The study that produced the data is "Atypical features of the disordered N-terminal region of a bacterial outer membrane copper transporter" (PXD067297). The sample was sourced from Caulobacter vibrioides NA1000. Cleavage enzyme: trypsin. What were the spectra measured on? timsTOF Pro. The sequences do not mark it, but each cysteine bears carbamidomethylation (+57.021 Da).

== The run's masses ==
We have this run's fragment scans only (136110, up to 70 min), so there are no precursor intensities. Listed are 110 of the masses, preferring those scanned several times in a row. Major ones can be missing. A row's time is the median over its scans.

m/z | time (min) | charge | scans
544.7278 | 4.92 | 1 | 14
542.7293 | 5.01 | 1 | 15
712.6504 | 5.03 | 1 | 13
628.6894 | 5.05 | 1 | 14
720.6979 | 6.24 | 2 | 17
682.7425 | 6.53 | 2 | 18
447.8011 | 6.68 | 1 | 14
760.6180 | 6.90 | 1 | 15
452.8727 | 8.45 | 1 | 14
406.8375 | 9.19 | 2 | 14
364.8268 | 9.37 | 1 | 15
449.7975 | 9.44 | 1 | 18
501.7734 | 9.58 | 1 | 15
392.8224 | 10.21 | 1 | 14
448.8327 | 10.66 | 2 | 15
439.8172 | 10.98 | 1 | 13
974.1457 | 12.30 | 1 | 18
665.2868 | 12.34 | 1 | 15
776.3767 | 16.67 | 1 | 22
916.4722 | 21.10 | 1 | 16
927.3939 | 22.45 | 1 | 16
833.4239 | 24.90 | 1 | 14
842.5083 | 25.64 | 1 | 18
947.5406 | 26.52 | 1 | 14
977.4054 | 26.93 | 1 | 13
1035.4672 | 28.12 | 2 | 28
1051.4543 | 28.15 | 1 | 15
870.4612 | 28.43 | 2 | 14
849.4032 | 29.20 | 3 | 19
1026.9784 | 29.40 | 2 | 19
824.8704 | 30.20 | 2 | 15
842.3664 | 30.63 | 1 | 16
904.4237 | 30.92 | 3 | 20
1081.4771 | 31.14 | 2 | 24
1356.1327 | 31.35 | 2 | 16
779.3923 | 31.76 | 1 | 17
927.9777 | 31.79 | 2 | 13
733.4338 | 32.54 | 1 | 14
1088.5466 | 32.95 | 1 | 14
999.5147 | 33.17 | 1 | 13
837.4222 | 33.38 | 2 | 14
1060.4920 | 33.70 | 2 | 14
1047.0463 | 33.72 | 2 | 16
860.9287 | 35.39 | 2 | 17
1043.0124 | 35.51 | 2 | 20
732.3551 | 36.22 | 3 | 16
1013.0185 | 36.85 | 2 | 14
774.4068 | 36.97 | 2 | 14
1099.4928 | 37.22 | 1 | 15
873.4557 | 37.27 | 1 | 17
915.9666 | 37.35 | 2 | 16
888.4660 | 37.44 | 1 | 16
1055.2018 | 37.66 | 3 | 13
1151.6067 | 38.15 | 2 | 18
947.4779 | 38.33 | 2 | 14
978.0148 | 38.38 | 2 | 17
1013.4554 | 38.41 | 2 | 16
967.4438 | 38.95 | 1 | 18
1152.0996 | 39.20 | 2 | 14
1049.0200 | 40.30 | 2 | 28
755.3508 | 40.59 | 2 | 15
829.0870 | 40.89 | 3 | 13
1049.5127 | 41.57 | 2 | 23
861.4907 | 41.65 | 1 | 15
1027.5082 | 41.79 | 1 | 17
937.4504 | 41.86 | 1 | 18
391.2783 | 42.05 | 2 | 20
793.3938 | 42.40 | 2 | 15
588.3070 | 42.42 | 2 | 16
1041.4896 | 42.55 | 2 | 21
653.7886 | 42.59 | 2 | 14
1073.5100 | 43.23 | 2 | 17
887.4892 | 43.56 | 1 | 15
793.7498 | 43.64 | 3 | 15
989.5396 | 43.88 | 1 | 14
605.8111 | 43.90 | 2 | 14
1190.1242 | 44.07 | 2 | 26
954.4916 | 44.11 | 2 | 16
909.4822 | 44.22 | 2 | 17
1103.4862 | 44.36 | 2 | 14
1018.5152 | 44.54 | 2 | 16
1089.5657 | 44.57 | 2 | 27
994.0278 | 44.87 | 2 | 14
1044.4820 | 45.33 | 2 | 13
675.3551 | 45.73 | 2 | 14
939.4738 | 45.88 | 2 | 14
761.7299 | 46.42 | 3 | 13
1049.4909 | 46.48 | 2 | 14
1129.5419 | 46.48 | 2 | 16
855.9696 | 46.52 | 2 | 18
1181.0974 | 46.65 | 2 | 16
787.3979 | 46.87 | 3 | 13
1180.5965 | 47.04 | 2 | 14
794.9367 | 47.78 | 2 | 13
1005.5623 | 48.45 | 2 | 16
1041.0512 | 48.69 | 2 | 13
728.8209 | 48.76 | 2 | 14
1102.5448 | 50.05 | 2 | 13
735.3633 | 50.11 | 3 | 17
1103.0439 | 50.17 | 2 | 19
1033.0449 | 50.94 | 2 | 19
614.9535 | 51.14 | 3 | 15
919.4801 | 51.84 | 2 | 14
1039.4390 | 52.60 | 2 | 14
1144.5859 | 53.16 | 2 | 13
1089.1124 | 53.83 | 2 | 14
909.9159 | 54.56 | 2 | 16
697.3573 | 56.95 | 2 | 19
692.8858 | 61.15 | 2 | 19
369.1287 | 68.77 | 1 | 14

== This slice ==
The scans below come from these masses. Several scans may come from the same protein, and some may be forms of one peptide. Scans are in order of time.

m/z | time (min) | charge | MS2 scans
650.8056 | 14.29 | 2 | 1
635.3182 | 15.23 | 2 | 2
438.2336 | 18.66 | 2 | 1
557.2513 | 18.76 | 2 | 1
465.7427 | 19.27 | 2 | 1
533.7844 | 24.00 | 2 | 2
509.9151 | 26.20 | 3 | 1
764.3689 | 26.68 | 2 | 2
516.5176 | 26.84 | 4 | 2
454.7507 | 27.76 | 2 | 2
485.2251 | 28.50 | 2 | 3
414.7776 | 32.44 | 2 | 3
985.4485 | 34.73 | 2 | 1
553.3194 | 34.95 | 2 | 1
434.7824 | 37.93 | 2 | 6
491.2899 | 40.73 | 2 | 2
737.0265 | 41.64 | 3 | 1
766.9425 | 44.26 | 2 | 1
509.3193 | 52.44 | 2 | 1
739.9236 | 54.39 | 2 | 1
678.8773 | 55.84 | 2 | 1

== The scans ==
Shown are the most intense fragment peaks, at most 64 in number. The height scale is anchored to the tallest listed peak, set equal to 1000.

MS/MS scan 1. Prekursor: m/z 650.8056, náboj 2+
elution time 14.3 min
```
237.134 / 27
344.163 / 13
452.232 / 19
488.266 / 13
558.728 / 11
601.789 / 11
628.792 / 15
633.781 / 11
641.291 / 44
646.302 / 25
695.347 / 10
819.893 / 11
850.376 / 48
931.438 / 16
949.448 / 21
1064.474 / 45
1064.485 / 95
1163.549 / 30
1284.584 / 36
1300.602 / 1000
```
What each peak is: [(488.27, "y5"), (850.38, "y8"), (949.45, "y9"), (1064.47, "y10"), (1163.55, "y11"), (237.13, "b2"), (931.44, "y9-H2O"), (1300.60, "parent")]
Likeliest peptide: HVDVTCTGGQAR - 90%
Source protein: Uncharacterized protein (CCNA_03082, A0A0H3CDW3)

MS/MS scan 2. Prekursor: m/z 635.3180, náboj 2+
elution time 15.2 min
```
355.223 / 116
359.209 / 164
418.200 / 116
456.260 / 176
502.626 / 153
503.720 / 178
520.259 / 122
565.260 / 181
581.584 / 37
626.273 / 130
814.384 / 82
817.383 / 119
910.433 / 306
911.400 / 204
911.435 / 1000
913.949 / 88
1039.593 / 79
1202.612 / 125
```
What each peak is: [(418.20, "y4"), (814.38, "y9"), (911.44, "y10"), (520.26, "y11²⁺"), (359.21, "b3"), (456.26, "b4")]
Likeliest peptide: MVKPPAGGNEGGR - 90%
Source protein: Ribosomal RNA large subunit methyltransferase E (rlmE, Q9A7V4)

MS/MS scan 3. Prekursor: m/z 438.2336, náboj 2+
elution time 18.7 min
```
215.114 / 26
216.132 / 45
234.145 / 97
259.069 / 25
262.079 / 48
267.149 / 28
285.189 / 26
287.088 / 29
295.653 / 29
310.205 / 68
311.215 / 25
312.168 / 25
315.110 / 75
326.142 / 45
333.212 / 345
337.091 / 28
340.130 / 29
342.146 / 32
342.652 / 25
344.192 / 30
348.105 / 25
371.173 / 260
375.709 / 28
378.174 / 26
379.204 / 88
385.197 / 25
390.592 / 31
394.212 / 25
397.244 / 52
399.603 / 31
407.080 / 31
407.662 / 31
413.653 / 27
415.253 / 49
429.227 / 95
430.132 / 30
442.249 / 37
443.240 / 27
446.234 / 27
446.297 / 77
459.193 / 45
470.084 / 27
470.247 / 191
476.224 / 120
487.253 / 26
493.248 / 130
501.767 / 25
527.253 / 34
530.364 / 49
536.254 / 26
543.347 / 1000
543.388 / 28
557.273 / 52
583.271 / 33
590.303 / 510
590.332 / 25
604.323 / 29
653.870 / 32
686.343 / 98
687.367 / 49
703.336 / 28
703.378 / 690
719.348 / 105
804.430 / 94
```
What each peak is: [(234.15, "y2"), (333.21, "y3"), (446.30, "y4"), (543.35, "y5"), (703.38, "y6"), (804.43, "y7"), (216.13, "y2-H2O"), (686.34, "y6-NH3"), (394.21, "y7-NH3²⁺"), (315.11, "b3-H2O"), (429.23, "parent-H2O²⁺"), (371.17, "internal CPL"), (397.24, "internal PLVS")]
Likeliest peptide: ATCPLVSK - 99%
Source protein: 4-hydroxy-3-methylbut-2-enyl diphosphate reductase (ispH, Q9A345)

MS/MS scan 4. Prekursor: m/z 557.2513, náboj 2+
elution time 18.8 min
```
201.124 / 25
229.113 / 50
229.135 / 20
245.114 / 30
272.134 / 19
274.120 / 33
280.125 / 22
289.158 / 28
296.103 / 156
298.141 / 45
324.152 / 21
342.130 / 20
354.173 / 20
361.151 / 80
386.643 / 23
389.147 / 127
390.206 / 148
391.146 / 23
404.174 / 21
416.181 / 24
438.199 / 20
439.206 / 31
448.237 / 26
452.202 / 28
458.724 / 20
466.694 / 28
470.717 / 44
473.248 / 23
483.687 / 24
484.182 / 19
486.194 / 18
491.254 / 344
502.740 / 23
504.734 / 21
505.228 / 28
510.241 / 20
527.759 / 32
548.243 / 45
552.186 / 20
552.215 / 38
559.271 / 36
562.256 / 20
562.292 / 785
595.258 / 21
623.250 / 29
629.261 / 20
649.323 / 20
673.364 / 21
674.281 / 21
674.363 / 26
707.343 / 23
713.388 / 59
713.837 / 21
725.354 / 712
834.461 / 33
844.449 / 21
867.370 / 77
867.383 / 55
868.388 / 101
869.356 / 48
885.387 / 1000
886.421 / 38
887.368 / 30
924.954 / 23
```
What each peak is: [(289.16, "y2"), (390.21, "y3"), (491.25, "y4"), (562.29, "y5"), (725.35, "y6"), (885.39, "y7"), (389.15, "b3"), (552.22, "b4"), (623.25, "b5"), (272.13, "y2-NH3"), (473.25, "y4-H2O"), (707.34, "y6-H2O"), (354.17, "y6-H2O²⁺"), (867.38, "y7-H2O"), (201.12, "a2"), (361.15, "a3"), (548.24, "parent-H2O²⁺"), (274.12, "internal IC")]
Likeliest peptide: DICYATTNR - 99%
Source protein: 4-hydroxy-3-methylbut-2-enyl diphosphate reductase (ispH, Q9A345)

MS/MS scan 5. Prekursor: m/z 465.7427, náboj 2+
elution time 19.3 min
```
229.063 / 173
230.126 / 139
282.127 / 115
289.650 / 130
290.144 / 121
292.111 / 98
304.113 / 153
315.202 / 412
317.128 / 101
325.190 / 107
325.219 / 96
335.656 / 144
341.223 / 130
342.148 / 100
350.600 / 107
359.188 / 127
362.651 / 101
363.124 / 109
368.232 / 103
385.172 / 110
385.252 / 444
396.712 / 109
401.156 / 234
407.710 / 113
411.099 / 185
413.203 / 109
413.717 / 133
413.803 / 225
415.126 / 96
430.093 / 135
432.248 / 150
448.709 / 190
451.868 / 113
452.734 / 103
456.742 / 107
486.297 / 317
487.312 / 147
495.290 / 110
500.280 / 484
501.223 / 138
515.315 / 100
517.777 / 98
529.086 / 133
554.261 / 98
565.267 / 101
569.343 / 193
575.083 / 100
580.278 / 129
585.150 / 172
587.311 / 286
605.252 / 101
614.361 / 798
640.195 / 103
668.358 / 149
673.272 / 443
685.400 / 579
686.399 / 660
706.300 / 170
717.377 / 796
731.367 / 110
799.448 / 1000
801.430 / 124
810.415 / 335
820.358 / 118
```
What each peak is: [(385.25, "y3"), (486.30, "y4"), (614.36, "y5"), (685.40, "y6"), (799.45, "y7"), (317.13, "b3"), (368.23, "y3-NH3"), (229.06, "b2-NH3"), (456.74, "parent-H2O²⁺")]
Likeliest peptide: MNAQTPIR - 99%
Source protein: 4-hydroxy-3-methylbut-2-enyl diphosphate reductase (ispH, Q9A345)

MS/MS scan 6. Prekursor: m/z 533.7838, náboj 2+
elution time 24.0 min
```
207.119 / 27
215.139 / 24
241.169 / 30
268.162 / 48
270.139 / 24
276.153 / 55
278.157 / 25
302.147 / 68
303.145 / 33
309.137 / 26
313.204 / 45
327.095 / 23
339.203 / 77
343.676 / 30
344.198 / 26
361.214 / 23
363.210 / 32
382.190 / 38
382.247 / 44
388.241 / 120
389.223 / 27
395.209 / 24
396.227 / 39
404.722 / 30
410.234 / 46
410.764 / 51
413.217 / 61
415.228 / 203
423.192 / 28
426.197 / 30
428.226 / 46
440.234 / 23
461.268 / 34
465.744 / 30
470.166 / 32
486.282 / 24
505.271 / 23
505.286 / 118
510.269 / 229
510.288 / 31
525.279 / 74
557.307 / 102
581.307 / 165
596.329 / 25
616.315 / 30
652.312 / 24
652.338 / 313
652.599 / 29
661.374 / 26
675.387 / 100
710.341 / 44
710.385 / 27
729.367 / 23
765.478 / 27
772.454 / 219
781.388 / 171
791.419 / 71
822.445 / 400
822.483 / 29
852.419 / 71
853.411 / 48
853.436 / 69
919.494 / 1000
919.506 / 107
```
What each peak is: [(276.15, "y2"), (413.22, "y3"), (510.27, "y4"), (581.31, "y5"), (652.34, "y6"), (822.45, "y8"), (919.49, "y9"), (302.15, "b3"), (415.23, "b4"), (557.31, "b6"), (791.42, "b8"), (919.51, "b9"), (395.21, "y3-H2O"), (525.28, "parent-NH3²⁺"), (268.16, "internal PGI"), (339.20, "internal PGIA"), (363.21, "internal PHK")]
Likeliest peptide: FPGIAAPHKE - 99%
Source protein: 4-hydroxy-3-methylbut-2-enyl diphosphate reductase (ispH, Q9A345)

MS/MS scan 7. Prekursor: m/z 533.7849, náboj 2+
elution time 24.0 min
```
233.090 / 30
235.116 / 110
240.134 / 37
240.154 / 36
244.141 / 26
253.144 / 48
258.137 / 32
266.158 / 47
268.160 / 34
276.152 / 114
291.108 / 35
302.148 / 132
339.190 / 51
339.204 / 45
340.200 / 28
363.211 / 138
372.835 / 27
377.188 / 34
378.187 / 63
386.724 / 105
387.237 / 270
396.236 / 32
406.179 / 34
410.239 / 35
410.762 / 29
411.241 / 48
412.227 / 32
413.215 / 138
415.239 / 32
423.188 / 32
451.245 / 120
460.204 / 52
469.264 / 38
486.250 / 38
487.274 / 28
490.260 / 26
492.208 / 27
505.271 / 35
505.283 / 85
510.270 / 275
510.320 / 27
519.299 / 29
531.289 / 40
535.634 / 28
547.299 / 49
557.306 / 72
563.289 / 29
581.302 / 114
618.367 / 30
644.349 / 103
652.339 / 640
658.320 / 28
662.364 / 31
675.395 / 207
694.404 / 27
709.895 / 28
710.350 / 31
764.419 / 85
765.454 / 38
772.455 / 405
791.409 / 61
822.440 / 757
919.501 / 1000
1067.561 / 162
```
Same precursor as scan 6 and at about the same time. Recurring here: that scan's b8, b9, y2, y3, y4, y5, y6 and y8.
What each peak is: [(276.15, "y2"), (413.22, "y3"), (510.27, "y4"), (581.30, "y5"), (652.34, "y6"), (822.44, "y8"), (302.15, "b3"), (415.24, "b4"), (557.31, "b6"), (791.41, "b8"), (919.50, "b9"), (563.29, "y5-H2O"), (451.25, "y9-H2O²⁺"), (387.24, "a4"), (235.12, "internal PH"), (240.13, "internal AAP"), (266.16, "internal HK"), (339.20, "internal PGIA"), (363.21, "internal PHK"), (410.24, "internal PGIAA")]
Likeliest peptide: FPGIAAPHKE - 99%
Source protein: 4-hydroxy-3-methylbut-2-enyl diphosphate reductase (ispH, Q9A345)

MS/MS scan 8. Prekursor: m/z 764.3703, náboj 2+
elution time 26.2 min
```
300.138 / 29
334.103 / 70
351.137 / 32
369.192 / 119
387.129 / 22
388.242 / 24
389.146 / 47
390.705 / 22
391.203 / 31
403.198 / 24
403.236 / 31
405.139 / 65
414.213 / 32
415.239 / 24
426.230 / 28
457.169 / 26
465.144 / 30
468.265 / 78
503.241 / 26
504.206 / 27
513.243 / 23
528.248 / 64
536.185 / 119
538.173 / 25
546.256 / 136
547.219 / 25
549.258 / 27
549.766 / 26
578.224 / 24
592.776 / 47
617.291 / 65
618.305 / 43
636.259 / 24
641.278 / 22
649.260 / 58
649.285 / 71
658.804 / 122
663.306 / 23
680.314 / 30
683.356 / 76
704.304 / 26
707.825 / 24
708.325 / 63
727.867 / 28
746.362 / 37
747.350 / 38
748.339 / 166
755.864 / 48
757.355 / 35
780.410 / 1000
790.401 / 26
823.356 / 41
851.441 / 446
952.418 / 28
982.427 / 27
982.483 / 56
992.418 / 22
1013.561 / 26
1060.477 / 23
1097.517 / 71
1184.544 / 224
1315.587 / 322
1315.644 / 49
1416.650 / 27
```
What each peak is: [(468.27, "y4"), (683.36, "y6"), (780.41, "y7"), (390.71, "y7²⁺"), (851.44, "y8"), (426.23, "y8²⁺"), (982.48, "y9"), (1097.52, "y10"), (549.26, "y10²⁺"), (1184.54, "y11"), (592.78, "y11²⁺"), (1315.59, "y12"), (707.83, "y13²⁺"), (546.26, "b5"), (748.34, "b7"), (1060.48, "b10"), (649.29, "y12-H2O²⁺"), (528.25, "b5-H2O"), (755.86, "parent-NH3²⁺"), (300.14, "internal MAP"), (334.10, "internal MSD"), (405.14, "internal SDMA"), (465.14, "internal MSDM")]
Likeliest peptide: LVMSDMAPNTVGHR - 99%
Source protein: Ribosomal RNA large subunit methyltransferase E (rlmE, Q9A7V4)

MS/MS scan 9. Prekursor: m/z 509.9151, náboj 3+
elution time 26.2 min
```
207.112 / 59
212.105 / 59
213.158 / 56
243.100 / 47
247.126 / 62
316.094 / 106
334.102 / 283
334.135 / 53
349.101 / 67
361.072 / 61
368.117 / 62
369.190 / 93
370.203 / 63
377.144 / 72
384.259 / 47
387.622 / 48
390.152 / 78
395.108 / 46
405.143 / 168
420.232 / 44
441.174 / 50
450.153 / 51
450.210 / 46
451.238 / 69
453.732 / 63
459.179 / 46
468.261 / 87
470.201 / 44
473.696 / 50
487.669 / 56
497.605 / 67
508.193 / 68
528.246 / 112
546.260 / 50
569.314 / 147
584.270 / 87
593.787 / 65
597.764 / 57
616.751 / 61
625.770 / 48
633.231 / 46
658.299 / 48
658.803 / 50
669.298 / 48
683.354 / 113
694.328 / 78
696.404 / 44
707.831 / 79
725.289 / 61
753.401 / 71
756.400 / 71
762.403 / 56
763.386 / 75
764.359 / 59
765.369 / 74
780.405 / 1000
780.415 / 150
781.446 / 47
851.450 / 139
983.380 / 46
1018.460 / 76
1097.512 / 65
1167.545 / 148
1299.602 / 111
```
Same neutral mass as scan 8, in a different charge state and at about the same time. The peaks in common include that scan's b5, y4, y6, y7, y8, y10 and y13²⁺.
What each peak is: [(468.26, "y4"), (569.31, "y5"), (683.35, "y6"), (780.42, "y7"), (851.45, "y8"), (1097.51, "y10"), (658.30, "y12²⁺"), (707.83, "y13²⁺"), (213.16, "b2"), (546.26, "b5"), (451.24, "y4-NH3"), (762.40, "y7-H2O"), (763.39, "y7-NH3"), (584.27, "y11-NH3²⁺"), (528.25, "b5-H2O"), (405.14, "internal SDMA"), (658.80, "y12²⁺ iso1")]
Likeliest peptide: LVMSDMAPNTVGHR - 99%
Source protein: Ribosomal RNA large subunit methyltransferase E (rlmE, Q9A7V4)

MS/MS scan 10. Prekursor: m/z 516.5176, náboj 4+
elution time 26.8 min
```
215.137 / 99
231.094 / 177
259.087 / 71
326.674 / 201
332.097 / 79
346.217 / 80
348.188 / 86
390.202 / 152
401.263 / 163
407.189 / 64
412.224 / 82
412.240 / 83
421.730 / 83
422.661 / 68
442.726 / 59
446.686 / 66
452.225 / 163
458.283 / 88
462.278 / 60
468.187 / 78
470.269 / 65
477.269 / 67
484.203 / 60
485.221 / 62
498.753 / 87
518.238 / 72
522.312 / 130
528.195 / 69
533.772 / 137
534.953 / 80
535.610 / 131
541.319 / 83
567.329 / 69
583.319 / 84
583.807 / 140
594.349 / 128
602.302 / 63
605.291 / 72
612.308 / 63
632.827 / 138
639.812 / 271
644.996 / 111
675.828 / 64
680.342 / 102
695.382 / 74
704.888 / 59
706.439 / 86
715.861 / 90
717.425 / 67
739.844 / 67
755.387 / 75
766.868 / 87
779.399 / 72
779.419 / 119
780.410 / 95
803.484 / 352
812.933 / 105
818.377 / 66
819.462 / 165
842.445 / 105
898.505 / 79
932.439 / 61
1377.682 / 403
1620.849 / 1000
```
What each peak is: [(695.38, "y7"), (842.45, "y8"), (421.73, "y8²⁺"), (704.89, "y13²⁺"), (1620.85, "y15"), (602.30, "b11-H2O²⁺"), (215.14, "a2")]
Likeliest peptide: LEEAPDDRPVVFSAHGVPK - 25%; else anything else - 75%
Source protein: 4-hydroxy-3-methylbut-2-enyl diphosphate reductase (ispH, Q9A345), if the peptide is right

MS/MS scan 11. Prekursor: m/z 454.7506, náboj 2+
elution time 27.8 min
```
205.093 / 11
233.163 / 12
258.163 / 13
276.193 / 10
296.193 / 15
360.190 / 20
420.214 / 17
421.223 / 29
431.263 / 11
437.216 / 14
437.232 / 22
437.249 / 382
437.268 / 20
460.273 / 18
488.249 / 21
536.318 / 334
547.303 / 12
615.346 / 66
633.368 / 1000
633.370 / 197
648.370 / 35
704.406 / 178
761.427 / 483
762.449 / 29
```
What each peak is: [(437.25, "y3"), (536.32, "y4"), (633.37, "y5"), (704.41, "y6"), (761.43, "y7"), (205.09, "b2"), (360.19, "internal PVY")]
Likeliest peptide: FGAPVYVR - 99%
Source protein: 4-hydroxy-3-methylbut-2-enyl diphosphate reductase (ispH, Q9A345)

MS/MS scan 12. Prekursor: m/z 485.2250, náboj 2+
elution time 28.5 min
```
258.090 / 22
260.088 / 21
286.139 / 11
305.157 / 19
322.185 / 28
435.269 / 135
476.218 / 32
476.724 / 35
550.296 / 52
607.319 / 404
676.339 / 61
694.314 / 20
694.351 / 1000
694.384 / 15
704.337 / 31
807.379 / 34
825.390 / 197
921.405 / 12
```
What each peak is: [(694.35, "y6"), (676.34, "y6-H2O"), (258.09, "b3-H2O"), (476.22, "parent-H2O²⁺"), (286.14, "internal GLD"), (476.72, "parent-H2O²⁺ iso1")]
Likeliest peptide: GMSGLDAYR - 35%; else GSMGLDAYR - 25%; else anything else - 40%
Source protein: DUF1330 domain-containing protein (CCNA_03572, A0A0H3CCJ9), if the peptide is right

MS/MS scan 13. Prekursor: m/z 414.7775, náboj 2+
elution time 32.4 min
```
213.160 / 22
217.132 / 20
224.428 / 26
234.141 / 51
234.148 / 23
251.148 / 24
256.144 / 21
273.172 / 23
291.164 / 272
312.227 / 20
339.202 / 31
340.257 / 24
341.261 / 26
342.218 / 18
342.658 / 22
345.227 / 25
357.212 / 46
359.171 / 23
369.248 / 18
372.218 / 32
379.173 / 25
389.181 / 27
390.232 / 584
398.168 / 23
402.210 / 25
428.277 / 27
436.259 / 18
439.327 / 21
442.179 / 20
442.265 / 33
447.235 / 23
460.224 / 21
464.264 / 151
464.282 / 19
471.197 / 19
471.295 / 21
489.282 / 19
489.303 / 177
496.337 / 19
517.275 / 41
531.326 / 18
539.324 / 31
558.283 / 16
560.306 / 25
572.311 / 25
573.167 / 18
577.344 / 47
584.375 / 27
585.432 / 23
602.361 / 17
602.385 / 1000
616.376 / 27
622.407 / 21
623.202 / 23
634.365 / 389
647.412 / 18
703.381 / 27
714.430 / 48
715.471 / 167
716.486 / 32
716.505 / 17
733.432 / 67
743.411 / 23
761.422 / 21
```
What each peak is: [(234.15, "y2"), (291.16, "y3"), (390.23, "y4"), (489.30, "y5"), (602.39, "y6"), (715.47, "y7"), (340.26, "b3"), (439.33, "b4"), (372.22, "y4-H2O"), (471.30, "y5-H2O"), (584.38, "y6-H2O"), (213.16, "internal LV"), (312.23, "internal LVV"), (369.25, "internal LVVG")]
Likeliest peptide: LILVVGSK - 99%
Source protein: 4-hydroxy-3-methylbut-2-enyl diphosphate reductase (ispH, Q9A345)

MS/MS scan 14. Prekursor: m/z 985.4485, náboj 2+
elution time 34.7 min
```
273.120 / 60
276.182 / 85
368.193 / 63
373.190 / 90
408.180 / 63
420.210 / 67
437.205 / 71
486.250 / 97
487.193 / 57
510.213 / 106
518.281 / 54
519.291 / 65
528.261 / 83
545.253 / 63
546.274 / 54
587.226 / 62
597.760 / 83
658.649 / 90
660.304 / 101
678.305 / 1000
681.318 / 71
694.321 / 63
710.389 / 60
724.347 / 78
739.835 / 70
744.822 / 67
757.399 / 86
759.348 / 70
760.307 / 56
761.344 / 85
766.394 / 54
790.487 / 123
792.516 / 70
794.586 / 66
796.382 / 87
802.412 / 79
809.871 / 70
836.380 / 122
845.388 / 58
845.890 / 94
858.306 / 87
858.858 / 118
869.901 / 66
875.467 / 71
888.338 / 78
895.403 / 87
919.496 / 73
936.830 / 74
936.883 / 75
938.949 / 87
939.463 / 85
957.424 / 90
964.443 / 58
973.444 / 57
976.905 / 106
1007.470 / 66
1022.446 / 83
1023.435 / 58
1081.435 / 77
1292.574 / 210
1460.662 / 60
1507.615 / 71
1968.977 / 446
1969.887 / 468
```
What each peak is: [(510.21, "y5"), (678.31, "y7"), (760.31, "b6"), (1022.45, "b8"), (1292.57, "b12"), (1460.66, "b14"), (759.35, "b15²⁺"), (809.87, "b16²⁺"), (845.39, "b17²⁺"), (660.30, "y7-H2O"), (836.38, "b17-H2O²⁺"), (1969.89, "parent"), (845.89, "b17²⁺ iso1")]
Likeliest peptide: LAYHCDYVGGGVPAGTAFD - 80%; else anything else - 20%
Source protein: Uncharacterized protein (CCNA_03082, A0A0H3CDW3), if the peptide is right

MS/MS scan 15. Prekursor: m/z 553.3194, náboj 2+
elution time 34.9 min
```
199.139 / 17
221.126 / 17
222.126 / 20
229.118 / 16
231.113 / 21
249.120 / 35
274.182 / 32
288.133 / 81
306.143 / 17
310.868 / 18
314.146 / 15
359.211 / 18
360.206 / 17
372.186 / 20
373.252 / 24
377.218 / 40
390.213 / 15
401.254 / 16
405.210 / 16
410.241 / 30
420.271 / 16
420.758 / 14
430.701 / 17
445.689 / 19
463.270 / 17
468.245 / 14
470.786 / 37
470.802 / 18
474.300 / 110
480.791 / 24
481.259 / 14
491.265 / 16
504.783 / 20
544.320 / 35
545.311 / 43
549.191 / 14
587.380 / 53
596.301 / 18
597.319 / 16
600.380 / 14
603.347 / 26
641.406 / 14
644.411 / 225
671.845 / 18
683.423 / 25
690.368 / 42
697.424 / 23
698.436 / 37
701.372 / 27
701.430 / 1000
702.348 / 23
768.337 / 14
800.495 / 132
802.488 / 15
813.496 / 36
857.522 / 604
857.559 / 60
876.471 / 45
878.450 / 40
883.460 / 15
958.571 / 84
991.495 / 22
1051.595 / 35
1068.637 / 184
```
What each peak is: [(274.18, "y2"), (373.25, "y3"), (474.30, "y4"), (587.38, "y5"), (644.41, "y6"), (701.43, "y7"), (800.50, "y8"), (857.52, "y9"), (958.57, "y10"), (249.12, "b2"), (306.14, "b3"), (405.21, "b4"), (683.42, "y7-H2O"), (420.76, "y9-NH3²⁺"), (470.79, "y10-H2O²⁺"), (231.11, "b2-H2O"), (288.13, "b3-H2O"), (221.13, "a2"), (377.22, "a4"), (544.32, "parent-H2O²⁺")]
Likeliest peptide: FTGVGGLTVVR - 99%
Source protein: Uncharacterized protein (CCNA_03082, A0A0H3CDW3)

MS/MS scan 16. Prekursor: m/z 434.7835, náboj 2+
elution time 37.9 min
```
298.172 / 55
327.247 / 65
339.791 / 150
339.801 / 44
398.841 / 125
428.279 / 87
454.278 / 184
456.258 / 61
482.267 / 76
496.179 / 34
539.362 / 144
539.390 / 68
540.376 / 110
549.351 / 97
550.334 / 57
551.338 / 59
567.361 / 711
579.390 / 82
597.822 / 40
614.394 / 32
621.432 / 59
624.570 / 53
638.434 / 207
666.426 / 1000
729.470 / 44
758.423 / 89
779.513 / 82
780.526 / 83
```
What each peak is: [(454.28, "b4"), (567.36, "b5"), (666.43, "b6"), (779.51, "b7"), (549.35, "b5-H2O"), (550.33, "b5-NH3"), (638.43, "a6")]
Likeliest peptide: RPISLVLA - 95%
Source protein: 4-hydroxy-3-methylbut-2-enyl diphosphate reductase (ispH, Q9A345)

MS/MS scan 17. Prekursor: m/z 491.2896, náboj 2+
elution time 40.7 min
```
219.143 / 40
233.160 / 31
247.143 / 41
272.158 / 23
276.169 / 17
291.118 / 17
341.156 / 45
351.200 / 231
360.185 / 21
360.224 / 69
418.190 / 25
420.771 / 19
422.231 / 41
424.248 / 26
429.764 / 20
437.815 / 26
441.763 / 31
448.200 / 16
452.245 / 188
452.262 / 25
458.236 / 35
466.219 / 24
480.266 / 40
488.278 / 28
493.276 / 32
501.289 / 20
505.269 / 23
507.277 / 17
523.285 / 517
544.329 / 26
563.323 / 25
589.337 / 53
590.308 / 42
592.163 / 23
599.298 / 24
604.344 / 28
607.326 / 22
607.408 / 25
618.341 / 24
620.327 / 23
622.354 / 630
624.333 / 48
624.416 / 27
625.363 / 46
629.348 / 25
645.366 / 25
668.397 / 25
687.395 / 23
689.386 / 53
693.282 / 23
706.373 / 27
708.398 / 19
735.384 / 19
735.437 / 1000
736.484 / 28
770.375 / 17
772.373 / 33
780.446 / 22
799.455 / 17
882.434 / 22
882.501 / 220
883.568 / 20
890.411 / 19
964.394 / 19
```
What each peak is: [(351.20, "y3"), (452.25, "y4"), (523.29, "y5"), (622.35, "y6"), (735.44, "y7"), (882.50, "y8"), (247.14, "b2"), (360.22, "b3"), (276.17, "y2-H2O"), (505.27, "y5-H2O"), (604.34, "y6-H2O"), (272.16, "internal VAT")]
Likeliest peptide: VFLVATGFK - 99%
Source protein: Ribosomal RNA large subunit methyltransferase E (rlmE, Q9A7V4)

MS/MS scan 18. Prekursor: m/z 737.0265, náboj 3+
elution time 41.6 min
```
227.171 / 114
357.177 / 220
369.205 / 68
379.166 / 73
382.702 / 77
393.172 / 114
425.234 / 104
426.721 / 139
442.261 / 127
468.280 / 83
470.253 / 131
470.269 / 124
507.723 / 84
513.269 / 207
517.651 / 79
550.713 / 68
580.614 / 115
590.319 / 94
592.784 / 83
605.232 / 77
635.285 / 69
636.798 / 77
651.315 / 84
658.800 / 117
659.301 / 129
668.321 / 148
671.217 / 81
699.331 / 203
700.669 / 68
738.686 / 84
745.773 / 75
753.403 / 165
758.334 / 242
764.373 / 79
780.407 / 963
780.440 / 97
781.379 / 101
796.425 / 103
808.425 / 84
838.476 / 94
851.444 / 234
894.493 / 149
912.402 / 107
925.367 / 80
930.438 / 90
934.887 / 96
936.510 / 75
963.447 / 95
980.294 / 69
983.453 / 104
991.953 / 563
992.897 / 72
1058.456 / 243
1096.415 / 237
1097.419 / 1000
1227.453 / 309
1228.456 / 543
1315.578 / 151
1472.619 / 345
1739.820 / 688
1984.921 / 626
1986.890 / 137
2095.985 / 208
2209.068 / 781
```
Against scan 8, the neutral mass is about 681.33 Da heavier. The peaks in common include scan 8's y7, y8, y11²⁺ and y12.
What each peak is: [(369.21, "y3"), (780.41, "y7"), (851.44, "y8"), (592.78, "y11²⁺"), (1315.58, "y12"), (764.37, "y14²⁺"), (1739.82, "y16"), (963.45, "y18²⁺"), (991.95, "y19²⁺"), (2095.99, "y20"), (227.17, "b2"), (470.25, "b5"), (894.49, "b9"), (699.33, "y13-NH3²⁺"), (983.45, "y19-NH3²⁺"), (2209.07, "parent"), (357.18, "internal LGGE")]
Likeliest peptide: LLGGEPDLVMSDMAPNTVGHR - 99%
Source protein: Ribosomal RNA large subunit methyltransferase E (rlmE, Q9A7V4)

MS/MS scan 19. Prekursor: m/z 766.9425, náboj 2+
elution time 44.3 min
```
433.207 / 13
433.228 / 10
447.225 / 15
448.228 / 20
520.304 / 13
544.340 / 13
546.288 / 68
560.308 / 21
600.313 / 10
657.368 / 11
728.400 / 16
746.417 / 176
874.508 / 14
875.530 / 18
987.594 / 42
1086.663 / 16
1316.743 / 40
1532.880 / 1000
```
What each peak is: [(746.42, "y8"), (874.51, "y9"), (987.59, "y10"), (1086.66, "y11"), (447.23, "b4"), (546.29, "b5"), (1532.88, "parent")]
Likeliest peptide: FAIDVLKPGGAFVAK - 90%
Source protein: Ribosomal RNA large subunit methyltransferase E (rlmE, Q9A7V4)

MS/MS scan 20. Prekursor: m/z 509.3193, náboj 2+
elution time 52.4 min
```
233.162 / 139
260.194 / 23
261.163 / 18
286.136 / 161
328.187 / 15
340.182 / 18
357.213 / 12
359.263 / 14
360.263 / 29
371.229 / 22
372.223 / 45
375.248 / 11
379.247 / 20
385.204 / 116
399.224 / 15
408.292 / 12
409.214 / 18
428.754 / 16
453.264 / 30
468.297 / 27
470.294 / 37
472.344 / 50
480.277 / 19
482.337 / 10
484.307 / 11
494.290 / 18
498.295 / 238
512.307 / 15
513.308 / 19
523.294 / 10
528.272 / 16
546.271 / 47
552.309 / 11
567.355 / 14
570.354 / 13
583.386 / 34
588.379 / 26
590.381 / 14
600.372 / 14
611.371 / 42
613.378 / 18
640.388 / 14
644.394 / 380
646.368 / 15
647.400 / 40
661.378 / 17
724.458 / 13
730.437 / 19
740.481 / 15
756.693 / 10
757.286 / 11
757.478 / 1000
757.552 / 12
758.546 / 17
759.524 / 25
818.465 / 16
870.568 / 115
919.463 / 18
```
What each peak is: [(260.19, "y2"), (359.26, "y3"), (472.34, "y4"), (644.39, "y6"), (757.48, "y7"), (379.25, "y7²⁺"), (870.57, "y8"), (261.16, "b2"), (570.35, "y5-NH3"), (528.27, "b5-H2O"), (233.16, "a2"), (286.14, "internal LGD"), (328.19, "internal DIV"), (385.20, "internal GDIV"), (399.22, "internal ILGD")]
Likeliest peptide: FILGDIVLK - 99%
Source protein: Uncharacterized protein (CCNA_03082, A0A0H3CDW3)

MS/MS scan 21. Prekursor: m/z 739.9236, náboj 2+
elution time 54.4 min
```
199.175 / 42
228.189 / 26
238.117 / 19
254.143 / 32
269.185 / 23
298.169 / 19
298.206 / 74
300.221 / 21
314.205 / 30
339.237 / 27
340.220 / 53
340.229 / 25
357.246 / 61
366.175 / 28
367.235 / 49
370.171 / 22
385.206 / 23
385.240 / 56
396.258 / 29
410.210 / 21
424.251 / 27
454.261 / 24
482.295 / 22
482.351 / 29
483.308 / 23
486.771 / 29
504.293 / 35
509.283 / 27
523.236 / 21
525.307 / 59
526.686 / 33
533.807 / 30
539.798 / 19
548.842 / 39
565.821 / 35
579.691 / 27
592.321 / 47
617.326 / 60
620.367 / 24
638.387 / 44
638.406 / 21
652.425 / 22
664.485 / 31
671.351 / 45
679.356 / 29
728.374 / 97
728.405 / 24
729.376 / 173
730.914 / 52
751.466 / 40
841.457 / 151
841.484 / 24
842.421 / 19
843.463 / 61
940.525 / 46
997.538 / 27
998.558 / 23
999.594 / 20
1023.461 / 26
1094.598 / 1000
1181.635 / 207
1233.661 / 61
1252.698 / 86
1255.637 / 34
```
What each peak is: [(671.35, "y5"), (728.37, "y6"), (841.46, "y7"), (940.53, "y8"), (997.54, "y9"), (1094.60, "y10"), (1181.64, "y11"), (385.24, "b4"), (482.30, "b5"), (638.39, "b7"), (751.47, "b8"), (367.24, "b4-H2O"), (730.91, "parent-H2O²⁺"), (410.21, "internal YVF")]
Likeliest peptide: LIASPGVLGYVFSR - 99%
Source protein: Uncharacterized protein (CCNA_03082, A0A0H3CDW3)

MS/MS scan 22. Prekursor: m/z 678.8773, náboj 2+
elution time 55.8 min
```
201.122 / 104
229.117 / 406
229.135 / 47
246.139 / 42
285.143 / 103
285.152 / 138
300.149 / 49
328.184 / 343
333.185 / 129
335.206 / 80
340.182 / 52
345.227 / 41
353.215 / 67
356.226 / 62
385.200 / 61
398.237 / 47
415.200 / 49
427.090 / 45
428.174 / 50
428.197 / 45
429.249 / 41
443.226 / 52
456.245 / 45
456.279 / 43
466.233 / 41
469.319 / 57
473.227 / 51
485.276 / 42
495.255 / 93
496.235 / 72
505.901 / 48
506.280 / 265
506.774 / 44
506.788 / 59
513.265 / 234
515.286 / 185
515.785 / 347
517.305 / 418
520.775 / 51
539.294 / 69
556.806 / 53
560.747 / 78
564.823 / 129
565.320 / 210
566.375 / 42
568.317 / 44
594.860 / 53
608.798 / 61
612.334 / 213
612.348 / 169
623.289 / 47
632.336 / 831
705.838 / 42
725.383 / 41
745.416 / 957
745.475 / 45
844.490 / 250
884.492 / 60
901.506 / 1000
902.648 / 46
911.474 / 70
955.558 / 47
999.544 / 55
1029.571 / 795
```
What each peak is: [(333.19, "y3"), (517.31, "y5"), (632.34, "y6"), (745.42, "y7"), (844.49, "y8"), (901.51, "y9"), (1029.57, "y10"), (515.29, "y10²⁺"), (564.82, "y11²⁺"), (229.12, "b2"), (328.18, "b3"), (456.25, "b4"), (513.27, "b5"), (612.33, "b6"), (911.47, "b9"), (429.25, "y4-NH3"), (884.49, "y9-NH3"), (506.28, "y10-H2O²⁺"), (506.77, "y10-NH3²⁺"), (612.35, "y12-H2O²⁺"), (495.26, "b5-H2O"), (496.24, "b5-NH3"), (201.12, "a2"), (285.15, "internal VQG"), (398.24, "internal LVQG")]
Likeliest peptide: DLVQGVIDAISAR - 99%
Source protein: 4-hydroxy-3-methylbut-2-enyl diphosphate reductase (ispH, Q9A345)

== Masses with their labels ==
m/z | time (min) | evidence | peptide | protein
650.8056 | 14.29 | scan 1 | HVDVTCTGGQAR | Uncharacterized protein (A0A0H3CDW3)
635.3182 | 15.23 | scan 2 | MVKPPAGGNEGGR | rlmE
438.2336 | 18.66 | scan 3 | ATCPLVSK | ispH
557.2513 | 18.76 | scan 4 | DICYATTNR | ispH
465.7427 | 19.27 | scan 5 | MNAQTPIR | ispH
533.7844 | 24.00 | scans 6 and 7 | FPGIAAPHKE | ispH
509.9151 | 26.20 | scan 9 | LVMSDMAPNTVGHR | rlmE
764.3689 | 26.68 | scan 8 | LVMSDMAPNTVGHR | rlmE
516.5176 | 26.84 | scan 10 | LEEAPDDRPVVFSAHGVPK (only a guess) | ispH, if the peptide is right
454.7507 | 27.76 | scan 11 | FGAPVYVR | ispH
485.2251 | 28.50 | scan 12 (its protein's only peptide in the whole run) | GMSGLDAYR (only a guess) | DUF1330 domain-containing protein (A0A0H3CCJ9), if the peptide is right (rests on one peptide)
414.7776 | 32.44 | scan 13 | LILVVGSK | ispH
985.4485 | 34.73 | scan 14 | LAYHCDYVGGGVPAGTAFD (uncertain) | Uncharacterized protein (A0A0H3CDW3), if the peptide is right
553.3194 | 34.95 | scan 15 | FTGVGGLTVVR | Uncharacterized protein (A0A0H3CDW3)
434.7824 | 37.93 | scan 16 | RPISLVLA | ispH
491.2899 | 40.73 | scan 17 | VFLVATGFK | rlmE
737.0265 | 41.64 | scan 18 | LLGGEPDLVMSDMAPNTVGHR | rlmE
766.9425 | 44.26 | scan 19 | FAIDVLKPGGAFVAK | rlmE
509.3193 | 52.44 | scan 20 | FILGDIVLK | Uncharacterized protein (A0A0H3CDW3)
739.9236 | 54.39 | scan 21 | LIASPGVLGYVFSR | Uncharacterized protein (A0A0H3CDW3)
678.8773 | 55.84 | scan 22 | DLVQGVIDAISAR | ispH

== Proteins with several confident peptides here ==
- Scans 1, 15, 20 and 21: 4 peptides of Uncharacterized protein (CCNA_03082, A0A0H3CDW3). These scans cover residues 68-78, 110-121, 173-181 and 191-204 of its 250 residues. Scan 14 may belong here too.
- Scans 2, 8, 9, 17, 18 and 19: 5 peptides of Ribosomal RNA large subunit methyltransferase E (rlmE, Q9A7V4). These scans cover residues 1-13, 129-149, 166-180 and 216-224 of its 226 residues.
- Scans 3, 4, 5, 6, 7, 11, 13, 16 and 22: 8 peptides of 4-hydroxy-3-methylbut-2-enyl diphosphate reductase (ispH, Q9A345). These scans cover residues 1-16, 39-46, 104-111, 193-211, 224-231 and 282-294 of its 319 residues. Scan 10 may belong here too.